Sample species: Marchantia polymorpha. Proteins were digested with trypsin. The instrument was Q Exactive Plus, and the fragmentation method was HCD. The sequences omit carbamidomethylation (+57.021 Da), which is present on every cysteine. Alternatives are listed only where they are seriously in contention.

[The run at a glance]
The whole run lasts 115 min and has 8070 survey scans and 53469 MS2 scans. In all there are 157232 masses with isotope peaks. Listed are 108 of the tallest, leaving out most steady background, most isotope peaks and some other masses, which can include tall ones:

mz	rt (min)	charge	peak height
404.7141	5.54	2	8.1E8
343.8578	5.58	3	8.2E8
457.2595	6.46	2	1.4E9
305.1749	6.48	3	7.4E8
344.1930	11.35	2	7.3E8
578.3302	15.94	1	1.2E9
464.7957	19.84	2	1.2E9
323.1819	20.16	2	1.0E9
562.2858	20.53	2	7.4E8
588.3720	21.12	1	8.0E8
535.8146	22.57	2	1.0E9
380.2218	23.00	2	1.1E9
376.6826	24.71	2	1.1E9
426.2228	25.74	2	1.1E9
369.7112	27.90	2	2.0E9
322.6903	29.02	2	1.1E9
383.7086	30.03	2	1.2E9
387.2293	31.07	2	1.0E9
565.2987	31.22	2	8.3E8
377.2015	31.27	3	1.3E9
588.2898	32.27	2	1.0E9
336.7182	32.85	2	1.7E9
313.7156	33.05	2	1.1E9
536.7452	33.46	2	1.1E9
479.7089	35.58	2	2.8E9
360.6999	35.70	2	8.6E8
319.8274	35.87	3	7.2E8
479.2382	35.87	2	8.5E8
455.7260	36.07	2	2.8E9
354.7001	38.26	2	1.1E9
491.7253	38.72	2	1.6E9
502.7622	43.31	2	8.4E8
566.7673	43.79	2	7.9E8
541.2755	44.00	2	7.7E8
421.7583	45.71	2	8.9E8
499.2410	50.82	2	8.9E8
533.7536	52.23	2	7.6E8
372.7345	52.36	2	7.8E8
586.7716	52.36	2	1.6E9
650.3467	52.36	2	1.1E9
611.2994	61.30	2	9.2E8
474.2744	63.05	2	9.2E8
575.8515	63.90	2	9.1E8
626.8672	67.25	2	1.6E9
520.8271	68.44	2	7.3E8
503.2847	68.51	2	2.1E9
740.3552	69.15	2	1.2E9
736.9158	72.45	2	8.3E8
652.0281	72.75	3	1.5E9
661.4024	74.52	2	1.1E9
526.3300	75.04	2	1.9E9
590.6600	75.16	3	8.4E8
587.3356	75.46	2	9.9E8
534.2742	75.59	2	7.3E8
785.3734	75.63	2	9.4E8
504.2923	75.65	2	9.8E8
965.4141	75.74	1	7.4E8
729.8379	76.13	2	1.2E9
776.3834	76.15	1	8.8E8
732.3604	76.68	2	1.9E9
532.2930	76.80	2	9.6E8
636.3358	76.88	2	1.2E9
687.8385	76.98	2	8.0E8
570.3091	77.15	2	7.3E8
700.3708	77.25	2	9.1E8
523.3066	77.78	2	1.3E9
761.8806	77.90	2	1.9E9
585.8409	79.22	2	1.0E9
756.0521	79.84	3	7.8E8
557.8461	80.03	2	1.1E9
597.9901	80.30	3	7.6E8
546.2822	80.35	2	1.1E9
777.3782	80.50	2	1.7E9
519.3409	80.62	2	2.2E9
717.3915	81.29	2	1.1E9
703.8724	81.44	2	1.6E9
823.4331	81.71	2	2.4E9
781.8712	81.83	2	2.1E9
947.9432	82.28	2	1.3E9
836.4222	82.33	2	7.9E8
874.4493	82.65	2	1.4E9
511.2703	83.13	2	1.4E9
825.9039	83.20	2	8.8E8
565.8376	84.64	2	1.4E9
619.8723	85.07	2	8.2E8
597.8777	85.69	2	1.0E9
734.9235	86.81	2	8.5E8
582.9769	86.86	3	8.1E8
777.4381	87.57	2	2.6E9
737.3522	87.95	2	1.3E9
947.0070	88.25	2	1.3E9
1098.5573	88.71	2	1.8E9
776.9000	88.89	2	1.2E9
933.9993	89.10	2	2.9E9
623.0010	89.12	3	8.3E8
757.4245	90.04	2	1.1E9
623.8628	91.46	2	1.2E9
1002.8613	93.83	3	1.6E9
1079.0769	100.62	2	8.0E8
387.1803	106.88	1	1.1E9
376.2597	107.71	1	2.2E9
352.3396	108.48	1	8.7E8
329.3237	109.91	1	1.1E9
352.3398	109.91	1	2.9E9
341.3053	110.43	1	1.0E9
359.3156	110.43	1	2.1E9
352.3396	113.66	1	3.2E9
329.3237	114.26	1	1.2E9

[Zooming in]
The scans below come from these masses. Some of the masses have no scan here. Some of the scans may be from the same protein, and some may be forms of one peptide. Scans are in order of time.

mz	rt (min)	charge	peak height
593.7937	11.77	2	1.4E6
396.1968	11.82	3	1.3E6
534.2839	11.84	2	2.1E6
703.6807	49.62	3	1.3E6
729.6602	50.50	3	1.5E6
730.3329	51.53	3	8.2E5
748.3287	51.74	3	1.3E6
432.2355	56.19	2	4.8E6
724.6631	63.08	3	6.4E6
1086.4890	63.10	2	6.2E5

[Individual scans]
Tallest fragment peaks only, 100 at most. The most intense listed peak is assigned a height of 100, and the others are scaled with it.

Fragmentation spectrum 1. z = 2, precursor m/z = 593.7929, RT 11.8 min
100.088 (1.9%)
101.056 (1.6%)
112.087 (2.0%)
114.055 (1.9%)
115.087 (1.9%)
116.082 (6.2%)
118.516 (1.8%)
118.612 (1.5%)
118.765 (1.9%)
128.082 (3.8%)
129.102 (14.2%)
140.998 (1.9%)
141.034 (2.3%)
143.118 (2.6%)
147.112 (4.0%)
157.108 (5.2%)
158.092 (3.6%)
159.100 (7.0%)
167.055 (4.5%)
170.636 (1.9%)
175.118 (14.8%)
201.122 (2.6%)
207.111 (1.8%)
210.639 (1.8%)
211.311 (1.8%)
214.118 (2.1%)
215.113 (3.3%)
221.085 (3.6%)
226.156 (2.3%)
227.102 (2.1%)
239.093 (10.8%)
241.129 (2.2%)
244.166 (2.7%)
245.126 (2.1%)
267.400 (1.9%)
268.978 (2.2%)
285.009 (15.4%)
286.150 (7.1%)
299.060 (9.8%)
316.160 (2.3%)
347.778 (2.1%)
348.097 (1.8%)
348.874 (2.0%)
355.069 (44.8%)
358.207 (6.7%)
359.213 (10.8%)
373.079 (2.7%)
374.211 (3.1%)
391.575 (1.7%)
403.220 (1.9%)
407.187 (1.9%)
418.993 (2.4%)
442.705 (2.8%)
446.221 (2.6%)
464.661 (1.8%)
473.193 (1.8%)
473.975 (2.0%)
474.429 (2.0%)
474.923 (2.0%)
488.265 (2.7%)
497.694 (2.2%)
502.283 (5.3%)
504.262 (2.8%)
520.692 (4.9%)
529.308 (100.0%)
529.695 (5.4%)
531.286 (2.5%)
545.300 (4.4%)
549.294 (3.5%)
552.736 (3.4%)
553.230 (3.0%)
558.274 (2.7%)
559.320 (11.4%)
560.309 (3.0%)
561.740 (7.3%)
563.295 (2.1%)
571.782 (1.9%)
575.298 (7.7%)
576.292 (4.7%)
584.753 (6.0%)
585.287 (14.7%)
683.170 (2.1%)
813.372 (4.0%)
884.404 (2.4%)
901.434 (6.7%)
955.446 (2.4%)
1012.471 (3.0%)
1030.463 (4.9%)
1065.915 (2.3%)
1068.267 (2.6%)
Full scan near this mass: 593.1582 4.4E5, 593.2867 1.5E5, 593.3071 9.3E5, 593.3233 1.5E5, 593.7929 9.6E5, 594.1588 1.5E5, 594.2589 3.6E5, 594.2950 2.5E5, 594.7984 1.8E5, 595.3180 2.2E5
Annotated peaks: 175.118: y(1)+ +R, 374.211: y(4)+ +AAG, 901.434: y(9)+, 1030.463: y(10)+ +E, 286.150: b(2)+ +RE, 813.372: b(7)+, 407.187: b(7)++, 884.404: b(8)+ +A, 442.705: b(8)++, 955.446: b(9)+ +A, 1012.471: b(10)+ +G, 157.108: y(1)-H2O+, 158.092: y(1)-NH3+, 215.113: y(2)-NH3+, 585.287: prec-NH3++, 112.087: imm. R-NH3
ID: REPTEAEAAGR (almost certain)

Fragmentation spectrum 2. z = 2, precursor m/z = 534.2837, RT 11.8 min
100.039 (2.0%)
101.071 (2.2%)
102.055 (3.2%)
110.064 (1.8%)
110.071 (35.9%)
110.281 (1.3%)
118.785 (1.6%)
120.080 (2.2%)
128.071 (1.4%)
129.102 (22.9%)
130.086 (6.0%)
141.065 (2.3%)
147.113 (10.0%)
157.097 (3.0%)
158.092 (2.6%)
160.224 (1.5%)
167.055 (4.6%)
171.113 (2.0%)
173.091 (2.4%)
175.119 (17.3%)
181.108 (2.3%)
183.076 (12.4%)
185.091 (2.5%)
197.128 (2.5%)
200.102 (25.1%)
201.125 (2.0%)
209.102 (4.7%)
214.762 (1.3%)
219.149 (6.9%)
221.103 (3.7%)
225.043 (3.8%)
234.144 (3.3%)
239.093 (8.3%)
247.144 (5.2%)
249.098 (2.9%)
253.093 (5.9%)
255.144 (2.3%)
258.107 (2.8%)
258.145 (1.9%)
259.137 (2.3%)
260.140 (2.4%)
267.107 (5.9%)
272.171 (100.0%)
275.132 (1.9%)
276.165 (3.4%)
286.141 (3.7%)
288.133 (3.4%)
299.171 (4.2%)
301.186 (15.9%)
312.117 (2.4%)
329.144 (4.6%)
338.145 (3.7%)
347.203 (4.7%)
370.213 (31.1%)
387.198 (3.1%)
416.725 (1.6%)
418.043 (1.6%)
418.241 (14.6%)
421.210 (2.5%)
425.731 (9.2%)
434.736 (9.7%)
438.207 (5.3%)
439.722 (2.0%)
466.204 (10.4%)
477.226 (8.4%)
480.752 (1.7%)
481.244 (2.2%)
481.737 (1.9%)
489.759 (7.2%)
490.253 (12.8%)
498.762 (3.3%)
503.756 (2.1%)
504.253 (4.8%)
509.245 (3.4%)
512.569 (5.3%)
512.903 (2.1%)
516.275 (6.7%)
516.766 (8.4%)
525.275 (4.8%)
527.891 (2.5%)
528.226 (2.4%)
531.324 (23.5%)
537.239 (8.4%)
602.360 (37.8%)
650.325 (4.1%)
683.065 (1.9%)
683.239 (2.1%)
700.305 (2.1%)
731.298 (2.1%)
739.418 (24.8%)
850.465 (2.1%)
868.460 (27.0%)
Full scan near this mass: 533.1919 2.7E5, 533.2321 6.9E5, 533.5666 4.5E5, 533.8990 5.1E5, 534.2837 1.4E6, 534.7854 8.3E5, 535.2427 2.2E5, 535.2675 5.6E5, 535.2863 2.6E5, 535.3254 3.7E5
Annotated peaks: 175.119: y(1)+ +R, 276.165: y(2)+ +T, 347.203: y(3)+ +A, 418.241: y(4)+ +A, 531.324: y(5)+ +L, 602.360: y(6)+ +A, 739.418: y(7)+ +H, 370.213: y(7)++, 868.460: y(8)+ +E, 434.736: y(8)++, 498.762: y(9)++ +Q, 200.102: b(2)+ +AQ, 329.144: b(3)+ +E, 466.204: b(4)+ +H, 537.239: b(5)+ +A, 650.325: b(6)+ +L, 158.092: y(1)-NH3+, 259.137: y(2)-NH3+, 425.731: y(8)-H2O++, 489.759: y(9)-H2O++, 490.253: y(9)-NH3++, 183.076: b(2)-NH3+, 312.117: b(3)-NH3+, 438.207: a(4)+, 509.245: a(5)+, 525.275: prec-H2O++, 173.091: int. AT, 181.108: int. HA-CO, 209.102: int. HA, 249.098: int. EH-H2O, 258.107: int. QE, 267.107: int. EH, 338.145: int. EHA, 101.071: imm. Q, 102.055: imm. E, 110.071: imm. H
ID: AQEHALAATR (almost certain)

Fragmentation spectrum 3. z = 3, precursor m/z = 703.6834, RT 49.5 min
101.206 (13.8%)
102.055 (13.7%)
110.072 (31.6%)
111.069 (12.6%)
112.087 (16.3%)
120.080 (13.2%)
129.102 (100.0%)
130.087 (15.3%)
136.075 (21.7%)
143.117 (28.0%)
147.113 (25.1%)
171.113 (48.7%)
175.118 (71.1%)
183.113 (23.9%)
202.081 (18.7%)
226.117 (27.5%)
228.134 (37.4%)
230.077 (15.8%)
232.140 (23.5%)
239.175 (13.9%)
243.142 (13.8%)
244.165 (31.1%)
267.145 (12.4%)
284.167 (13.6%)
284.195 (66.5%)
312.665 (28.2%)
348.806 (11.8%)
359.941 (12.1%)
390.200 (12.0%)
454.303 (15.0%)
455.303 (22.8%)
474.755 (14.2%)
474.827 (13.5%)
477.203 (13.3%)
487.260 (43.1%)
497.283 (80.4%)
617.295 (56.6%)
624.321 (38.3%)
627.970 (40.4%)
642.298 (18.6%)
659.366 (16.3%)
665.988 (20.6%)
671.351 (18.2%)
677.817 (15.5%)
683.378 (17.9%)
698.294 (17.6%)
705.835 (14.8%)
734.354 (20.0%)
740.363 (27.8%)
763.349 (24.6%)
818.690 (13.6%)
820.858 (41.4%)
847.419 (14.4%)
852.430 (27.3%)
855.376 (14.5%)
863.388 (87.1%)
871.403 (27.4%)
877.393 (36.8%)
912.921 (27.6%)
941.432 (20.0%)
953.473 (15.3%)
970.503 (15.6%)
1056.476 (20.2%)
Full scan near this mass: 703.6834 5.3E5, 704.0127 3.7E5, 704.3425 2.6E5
Annotated peaks: 175.118: y(1)+ +R, 487.260: y(4)+ +PSQ, 624.321: y(5)+ +H, 312.665: y(5)++, 852.430: y(7)+ +LD, 705.835: y(12)++, 763.349: y(13)++ +D, 820.858: y(14)++ +D, 877.393: y(15)++ +L, 627.970: y(16)+++ +K, 228.134: b(2)+ +LN, 474.755: y(8)-NH3++, 734.354: b(13)-H2O++, 102.055: imm. E, 110.072: imm. H, 112.087: imm. R-NH3
ID: LNKLDDNSDELLDHPSQR (highly likely)

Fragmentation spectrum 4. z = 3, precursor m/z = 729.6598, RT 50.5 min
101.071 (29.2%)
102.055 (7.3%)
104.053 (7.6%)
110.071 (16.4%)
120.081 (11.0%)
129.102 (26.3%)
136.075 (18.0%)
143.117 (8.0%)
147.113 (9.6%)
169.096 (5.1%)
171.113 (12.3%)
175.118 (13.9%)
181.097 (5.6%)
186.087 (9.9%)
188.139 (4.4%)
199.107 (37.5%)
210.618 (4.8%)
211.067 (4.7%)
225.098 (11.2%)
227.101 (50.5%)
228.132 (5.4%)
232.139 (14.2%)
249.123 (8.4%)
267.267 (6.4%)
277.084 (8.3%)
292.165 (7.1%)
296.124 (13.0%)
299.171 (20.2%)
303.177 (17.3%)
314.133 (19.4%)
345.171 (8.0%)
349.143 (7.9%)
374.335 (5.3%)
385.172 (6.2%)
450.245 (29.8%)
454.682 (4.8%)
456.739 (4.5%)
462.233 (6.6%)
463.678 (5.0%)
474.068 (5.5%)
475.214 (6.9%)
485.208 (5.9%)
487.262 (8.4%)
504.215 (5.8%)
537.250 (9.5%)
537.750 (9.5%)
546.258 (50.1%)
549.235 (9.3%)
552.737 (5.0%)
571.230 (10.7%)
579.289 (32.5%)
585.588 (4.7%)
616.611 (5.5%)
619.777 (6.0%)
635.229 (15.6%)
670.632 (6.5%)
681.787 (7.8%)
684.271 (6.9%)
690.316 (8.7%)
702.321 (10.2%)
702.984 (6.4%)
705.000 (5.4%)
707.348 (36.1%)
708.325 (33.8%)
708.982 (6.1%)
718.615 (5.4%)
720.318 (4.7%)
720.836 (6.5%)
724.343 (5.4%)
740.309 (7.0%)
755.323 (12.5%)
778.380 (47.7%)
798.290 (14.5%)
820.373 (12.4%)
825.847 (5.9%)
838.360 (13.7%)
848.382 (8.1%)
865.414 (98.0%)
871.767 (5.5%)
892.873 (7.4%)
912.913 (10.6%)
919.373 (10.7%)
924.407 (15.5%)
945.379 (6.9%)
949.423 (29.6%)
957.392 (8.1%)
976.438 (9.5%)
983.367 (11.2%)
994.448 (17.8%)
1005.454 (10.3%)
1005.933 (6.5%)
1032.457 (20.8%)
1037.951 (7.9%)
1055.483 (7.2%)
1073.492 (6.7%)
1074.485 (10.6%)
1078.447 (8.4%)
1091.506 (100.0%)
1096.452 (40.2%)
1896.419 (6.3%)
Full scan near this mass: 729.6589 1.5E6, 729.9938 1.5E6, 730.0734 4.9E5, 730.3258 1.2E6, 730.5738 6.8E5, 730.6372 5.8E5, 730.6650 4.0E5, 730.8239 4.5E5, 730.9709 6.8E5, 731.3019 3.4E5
Annotated peaks: 175.118: y(1)+ +R, 232.139: y(2)+ +G, 303.177: y(3)+ +A, 450.245: y(4)+ +F, 579.289: y(5)+ +E, 707.348: y(6)+ +Q, 778.380: y(7)+ +A, 865.414: y(8)+ +S, 994.448: y(9)+ +E, 1091.506: y(10)+ +P, 546.258: y(10)++, 619.777: y(11)++ +M(ox), 171.113: b(2)+ +IG, 299.171: b(3)+ +Q, 462.233: b(4)+ +Y, 820.373: b(7)+ +KDD, 949.423: b(8)+ +E, 475.214: b(8)++, 1096.452: b(9)+ +M(ox), 690.316: y(6)-NH3+, 345.171: y(6)-H2O++, 848.382: y(8)-NH3+, 976.438: y(9)-H2O+, 1073.492: y(10)-H2O+, 1074.485: y(10)-NH3+, 537.250: y(10)-H2O++, 537.750: y(10)-NH3++, 1032.457: b(9)-CH4SO+, 1078.447: b(9)-H2O+, 143.117: a(2)+, 708.325: prec-CH4SO+++, 186.087: int. GQ, 199.107: int. PE-CO, 227.101: int. PE, 277.084: int. EM(ox), 292.165: int. YK, 296.124: int. PES-H2O, 314.133: int. PES, 385.172: int. PESA, 101.071: imm. Q, 102.055: imm. E, 104.053: imm. M, 120.081: imm. F, 136.075: imm. Y
ID: IGQYKDDEM(ox)PESAQEFAGR (almost certain)

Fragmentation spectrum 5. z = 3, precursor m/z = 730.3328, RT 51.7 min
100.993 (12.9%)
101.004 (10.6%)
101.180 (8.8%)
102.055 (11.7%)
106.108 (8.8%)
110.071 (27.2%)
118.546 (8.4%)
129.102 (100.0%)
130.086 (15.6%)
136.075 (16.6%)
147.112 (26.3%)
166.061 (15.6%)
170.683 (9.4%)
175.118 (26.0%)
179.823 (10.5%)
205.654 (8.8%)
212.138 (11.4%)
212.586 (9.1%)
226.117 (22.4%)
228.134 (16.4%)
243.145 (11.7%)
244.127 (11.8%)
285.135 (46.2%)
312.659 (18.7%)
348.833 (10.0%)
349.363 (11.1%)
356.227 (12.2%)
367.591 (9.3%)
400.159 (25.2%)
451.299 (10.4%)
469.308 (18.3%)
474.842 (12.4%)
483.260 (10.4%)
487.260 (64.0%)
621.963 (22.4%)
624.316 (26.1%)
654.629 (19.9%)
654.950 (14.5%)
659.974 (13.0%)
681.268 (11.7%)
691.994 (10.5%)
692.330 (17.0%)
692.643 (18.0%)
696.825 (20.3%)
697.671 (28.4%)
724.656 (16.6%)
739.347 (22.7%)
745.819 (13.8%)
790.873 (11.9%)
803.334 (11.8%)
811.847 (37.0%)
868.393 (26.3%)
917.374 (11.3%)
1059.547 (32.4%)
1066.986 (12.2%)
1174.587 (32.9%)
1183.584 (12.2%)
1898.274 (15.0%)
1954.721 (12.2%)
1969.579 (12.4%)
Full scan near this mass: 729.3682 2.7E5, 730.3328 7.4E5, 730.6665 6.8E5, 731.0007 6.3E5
Compared with scan 3, the neutral mass is about 79.95 Da heavier. Shared peaks include that scan's b(2)+, y(1)+, y(4)+, y(5)+ and y(5)++. Shifted by that mass, divided by the ion's charge: scan 3's y(12)++ to 745.819, y(13)++ to 803.334, y(15)++ to 917.374.
Annotated peaks: 175.118: y(1)+ +R, 487.260: y(4)+ +PSQ, 624.316: y(5)+ +H, 312.659: y(5)++, 739.347: y(6)+ +D, 483.260: y(8)++ +LL, 745.819: y(12)++, 803.334: y(13)++ +D, 917.374: y(15)++ +LD, 228.134: b(2)+ +LN, 356.227: b(3)+ +K, 469.308: b(4)+ +L, 696.825: y(12)-H3PO4++, 811.847: y(14)-H3PO4++, 868.393: y(15)-H3PO4++, 451.299: b(4)-H2O+, 697.671: prec-H3PO4+++, 724.656: prec-NH3+++, 102.055: imm. E, 110.071: imm. H
ID: LNKLDDNS(ph)DELLDHPSQR (highly likely)

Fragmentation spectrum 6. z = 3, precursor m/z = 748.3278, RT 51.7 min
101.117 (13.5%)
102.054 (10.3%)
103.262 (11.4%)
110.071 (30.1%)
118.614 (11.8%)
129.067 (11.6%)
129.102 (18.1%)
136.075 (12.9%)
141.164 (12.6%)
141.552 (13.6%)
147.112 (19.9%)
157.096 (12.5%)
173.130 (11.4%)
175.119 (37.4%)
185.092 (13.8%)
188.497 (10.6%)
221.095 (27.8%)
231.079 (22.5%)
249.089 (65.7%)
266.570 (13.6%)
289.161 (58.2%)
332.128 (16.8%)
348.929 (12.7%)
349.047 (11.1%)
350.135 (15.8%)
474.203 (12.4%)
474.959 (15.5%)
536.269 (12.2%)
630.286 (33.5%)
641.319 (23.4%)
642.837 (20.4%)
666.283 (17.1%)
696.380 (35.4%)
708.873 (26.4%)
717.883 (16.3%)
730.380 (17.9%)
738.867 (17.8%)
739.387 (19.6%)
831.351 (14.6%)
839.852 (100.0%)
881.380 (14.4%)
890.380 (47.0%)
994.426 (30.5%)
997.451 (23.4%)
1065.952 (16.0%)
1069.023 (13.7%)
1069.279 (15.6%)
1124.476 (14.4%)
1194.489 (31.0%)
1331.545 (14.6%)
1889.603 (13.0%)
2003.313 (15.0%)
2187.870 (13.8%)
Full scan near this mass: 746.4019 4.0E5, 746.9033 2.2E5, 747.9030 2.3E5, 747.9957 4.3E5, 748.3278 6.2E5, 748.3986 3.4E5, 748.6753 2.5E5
Annotated peaks: 175.119: y(1)+ +R, 289.161: y(2)+ +N, 630.286: y(5)+ +PED, 994.426: y(8)+ +NYS, 1194.489: y(10)+ +AE, 1331.545: y(11)+ +H, 666.283: y(11)++, 839.852: y(14)++ +PSY, 890.380: y(15)++ +T, 997.451: y(17)++ +TL, 249.089: b(2)+ +M(ox)T, 350.135: b(3)+ +T, 831.351: y(14)-NH3++, 881.380: y(15)-H2O++, 185.092: b(2)-CH4SO+, 231.079: b(2)-H2O+, 332.128: b(3)-H2O+, 221.095: a(2)+, 102.054: imm. E, 110.071: imm. H, 136.075: imm. Y
ID: M(ox)TTLTPSYHAENYSPEDNR via the M+1 peak (almost certain)

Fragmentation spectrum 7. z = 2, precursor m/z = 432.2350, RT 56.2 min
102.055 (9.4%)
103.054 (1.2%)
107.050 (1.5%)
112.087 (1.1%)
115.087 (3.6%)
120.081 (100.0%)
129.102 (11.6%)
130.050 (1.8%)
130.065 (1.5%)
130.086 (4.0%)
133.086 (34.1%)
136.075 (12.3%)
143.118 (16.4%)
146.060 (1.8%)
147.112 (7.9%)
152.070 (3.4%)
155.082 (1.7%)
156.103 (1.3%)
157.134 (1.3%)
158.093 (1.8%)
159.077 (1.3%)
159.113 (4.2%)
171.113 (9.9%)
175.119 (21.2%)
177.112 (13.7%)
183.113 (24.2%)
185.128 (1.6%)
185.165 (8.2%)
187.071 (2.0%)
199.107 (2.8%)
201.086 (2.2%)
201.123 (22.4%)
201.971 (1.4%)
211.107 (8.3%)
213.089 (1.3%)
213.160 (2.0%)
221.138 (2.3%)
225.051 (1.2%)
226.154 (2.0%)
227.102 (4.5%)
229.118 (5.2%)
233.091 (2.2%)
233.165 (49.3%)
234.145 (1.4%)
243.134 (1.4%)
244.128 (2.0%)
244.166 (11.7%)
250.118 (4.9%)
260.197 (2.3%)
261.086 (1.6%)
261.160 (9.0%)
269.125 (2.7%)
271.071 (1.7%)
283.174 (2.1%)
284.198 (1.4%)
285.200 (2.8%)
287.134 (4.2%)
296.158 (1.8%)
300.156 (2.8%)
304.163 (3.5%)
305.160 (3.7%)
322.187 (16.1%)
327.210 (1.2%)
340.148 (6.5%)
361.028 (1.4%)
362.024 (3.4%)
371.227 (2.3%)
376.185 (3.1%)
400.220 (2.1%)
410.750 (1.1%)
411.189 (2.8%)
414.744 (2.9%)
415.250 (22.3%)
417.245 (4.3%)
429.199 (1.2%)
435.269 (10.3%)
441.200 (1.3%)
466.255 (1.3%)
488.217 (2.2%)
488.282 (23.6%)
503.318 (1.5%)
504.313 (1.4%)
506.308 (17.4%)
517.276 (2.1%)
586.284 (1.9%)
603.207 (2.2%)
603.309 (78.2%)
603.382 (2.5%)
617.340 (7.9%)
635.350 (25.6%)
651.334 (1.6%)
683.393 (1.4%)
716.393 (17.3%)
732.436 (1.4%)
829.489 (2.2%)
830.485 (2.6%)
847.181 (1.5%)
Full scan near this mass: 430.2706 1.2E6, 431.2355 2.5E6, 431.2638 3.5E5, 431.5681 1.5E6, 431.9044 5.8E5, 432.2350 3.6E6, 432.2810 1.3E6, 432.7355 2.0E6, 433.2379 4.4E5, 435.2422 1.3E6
Annotated peaks: 175.119: y(1)+ +R, 304.163: y(2)+ +E, 417.245: y(3)+ +I, 488.282: y(4)+ +A, 603.309: y(5)+ +D, 716.393: y(6)+ +L, 261.160: b(2)+ +FL, 376.185: b(3)+ +D, 158.093: y(1)-NH3+, 287.134: y(2)-NH3+, 400.220: y(3)-NH3+, 586.284: y(5)-NH3+, 233.165: a(2)+, 157.134: int. AI-CO, 159.077: int. DA-CO, 185.128: int. AI, 187.071: int. DA, 201.123: int. LD-CO, 229.118: int. LD, 243.134: int. IE, 300.156: int. LDA, 429.199: int. DAIE, 102.055: imm. E, 112.087: imm. R-NH3, 120.081: imm. F
ID: FLDAIER (about even) or FLDALER (less likely)

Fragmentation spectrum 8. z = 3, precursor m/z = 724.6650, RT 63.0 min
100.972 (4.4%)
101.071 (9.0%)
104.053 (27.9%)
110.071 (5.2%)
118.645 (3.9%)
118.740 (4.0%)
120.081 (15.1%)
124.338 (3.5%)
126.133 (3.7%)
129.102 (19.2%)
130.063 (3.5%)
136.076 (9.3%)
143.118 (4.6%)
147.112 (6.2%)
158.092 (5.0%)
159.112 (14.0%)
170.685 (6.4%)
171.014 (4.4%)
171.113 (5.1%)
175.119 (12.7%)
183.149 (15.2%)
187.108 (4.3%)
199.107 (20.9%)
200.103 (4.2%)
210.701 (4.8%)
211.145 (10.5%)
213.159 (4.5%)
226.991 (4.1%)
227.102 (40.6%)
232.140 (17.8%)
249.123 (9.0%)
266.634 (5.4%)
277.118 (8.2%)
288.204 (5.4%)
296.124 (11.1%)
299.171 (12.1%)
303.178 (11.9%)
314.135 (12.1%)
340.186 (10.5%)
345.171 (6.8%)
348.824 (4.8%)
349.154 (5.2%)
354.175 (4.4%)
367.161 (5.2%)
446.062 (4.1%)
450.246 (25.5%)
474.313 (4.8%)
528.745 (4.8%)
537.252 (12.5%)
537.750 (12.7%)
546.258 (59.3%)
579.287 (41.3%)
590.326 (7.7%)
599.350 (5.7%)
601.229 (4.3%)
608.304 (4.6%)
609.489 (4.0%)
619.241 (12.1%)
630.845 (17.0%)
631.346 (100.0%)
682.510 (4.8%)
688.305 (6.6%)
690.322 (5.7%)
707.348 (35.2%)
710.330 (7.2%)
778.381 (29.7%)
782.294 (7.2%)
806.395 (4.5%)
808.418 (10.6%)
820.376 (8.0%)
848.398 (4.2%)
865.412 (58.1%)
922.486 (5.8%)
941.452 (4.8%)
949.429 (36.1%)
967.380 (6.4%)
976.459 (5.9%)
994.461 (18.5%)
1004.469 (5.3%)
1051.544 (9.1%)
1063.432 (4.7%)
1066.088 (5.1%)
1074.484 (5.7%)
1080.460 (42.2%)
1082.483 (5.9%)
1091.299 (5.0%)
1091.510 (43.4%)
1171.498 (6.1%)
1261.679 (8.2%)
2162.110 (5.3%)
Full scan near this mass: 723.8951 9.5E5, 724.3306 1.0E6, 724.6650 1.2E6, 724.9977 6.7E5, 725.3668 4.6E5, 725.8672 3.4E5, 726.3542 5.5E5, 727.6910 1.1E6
Annotated peaks: 175.119: y(1)+ +R, 232.140: y(2)+ +G, 303.178: y(3)+ +A, 450.246: y(4)+ +F, 579.287: y(5)+ +E, 707.348: y(6)+ +Q, 354.175: y(6)++, 778.381: y(7)+ +A, 865.412: y(8)+ +S, 994.461: y(9)+ +E, 1091.510: y(10)+ +P, 546.258: y(10)++, 171.113: b(2)+ +IG, 299.171: b(3)+ +Q, 590.326: b(5)+ +YK, 820.376: b(7)+ +DD, 949.429: b(8)+ +E, 1080.460: b(9)+ +M, 158.092: y(1)-NH3+, 690.322: y(6)-NH3+, 345.171: y(6)-H2O++, 848.398: y(8)-NH3+, 976.459: y(9)-H2O+, 1074.484: y(10)-NH3+, 537.252: y(10)-H2O++, 537.750: y(10)-NH3++, 1063.432: b(9)-NH3+, 688.305: b(12)-H2O++, 143.118: a(2)+, 199.107: int. PE-CO, 200.103: int. AQ, 227.102: int. PE, 249.123: int. EF-CO, 277.118: int. EF, 296.124: int. PES-H2O, 314.135: int. PES, 101.071: imm. Q, 104.053: imm. M, 120.081: imm. F, 136.076: imm. Y
ID: IGQYKDDEMPESAQEFAGR via the M+1 peak (almost certain)

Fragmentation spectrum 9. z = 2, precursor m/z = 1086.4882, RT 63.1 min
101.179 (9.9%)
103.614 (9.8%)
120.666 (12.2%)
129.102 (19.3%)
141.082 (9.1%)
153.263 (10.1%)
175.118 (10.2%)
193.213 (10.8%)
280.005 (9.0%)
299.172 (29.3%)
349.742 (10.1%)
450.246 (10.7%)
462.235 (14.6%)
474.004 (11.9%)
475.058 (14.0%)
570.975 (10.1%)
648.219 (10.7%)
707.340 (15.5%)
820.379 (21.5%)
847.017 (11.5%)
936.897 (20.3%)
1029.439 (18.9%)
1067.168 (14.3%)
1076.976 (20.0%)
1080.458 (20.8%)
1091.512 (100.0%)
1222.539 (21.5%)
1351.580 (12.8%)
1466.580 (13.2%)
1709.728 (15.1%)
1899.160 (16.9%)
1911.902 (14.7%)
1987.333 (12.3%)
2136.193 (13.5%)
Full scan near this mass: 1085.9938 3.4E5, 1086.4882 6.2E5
Annotated peaks: 175.118: y(1)+ +R, 450.246: y(4)+ +FAG, 707.340: y(6)+ +QE, 1091.512: y(10)+, 1222.539: y(11)+ +M, 1351.580: y(12)+ +E, 1709.728: y(15)+ +KDD, 936.897: y(16)++ +Y, 1029.439: y(18)++ +GQ, 299.172: b(3)+ +IGQ, 462.235: b(4)+ +Y, 820.379: b(7)+ +KDD, 1080.458: b(9)+ +EM, 1076.976: prec-H2O++
ID: IGQYKDDEMPESAQEFAGR via the M+1 peak (almost certain)

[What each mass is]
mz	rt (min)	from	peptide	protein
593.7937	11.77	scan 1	REPTEAEAAGR	Glutamine-dependent NAD(+) synthetase (A0AAF6BMU8)
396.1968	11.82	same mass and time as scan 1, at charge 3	REPTEAEAAGR	Glutamine-dependent NAD(+) synthetase (A0AAF6BMU8)
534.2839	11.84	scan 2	AQEHALAATR	Myb-like domain-containing protein (A0A176VWE5)
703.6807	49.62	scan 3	LNKLDDNSDELLDHPSQR	Myb-like domain-containing protein (A0A176VWE5)
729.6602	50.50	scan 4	IGQYKDDEM(ox)PESAQEFAGR	Glutamine-dependent NAD(+) synthetase (A0AAF6BMU8)
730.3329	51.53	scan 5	LNKLDDNS(ph)DELLDHPSQR	Myb-like domain-containing protein (A0A176VWE5)
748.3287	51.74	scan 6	M(ox)TTLTPSYHAENYSPEDNR via the M+1 peak	Glutamine-dependent NAD(+) synthetase (A0AAF6BMU8)
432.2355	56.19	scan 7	FLDAIER (I or L uncertain)	Myb-like domain-containing protein (A0A176VWE5)
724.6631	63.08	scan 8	IGQYKDDEMPESAQEFAGR via the M+1 peak	Glutamine-dependent NAD(+) synthetase (A0AAF6BMU8)
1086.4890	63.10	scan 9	IGQYKDDEMPESAQEFAGR via the M+1 peak	Glutamine-dependent NAD(+) synthetase (A0AAF6BMU8)

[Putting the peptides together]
- Scans 1, 4, 6, 8 and 9: 3 peptides of Glutamine-dependent NAD(+) synthetase (Mp_6g02650, A0AAF6BMU8). These scans cover residues 395-413, 651-669 and 706-716 of its 737 residues.
- Scans 2, 3, 5 and 7: 3 peptides of Myb-like domain-containing protein (AXG93_1163s1120, A0A176VWE5). These scans cover residues 361-367, 395-404 and 575-592 of its 781 residues.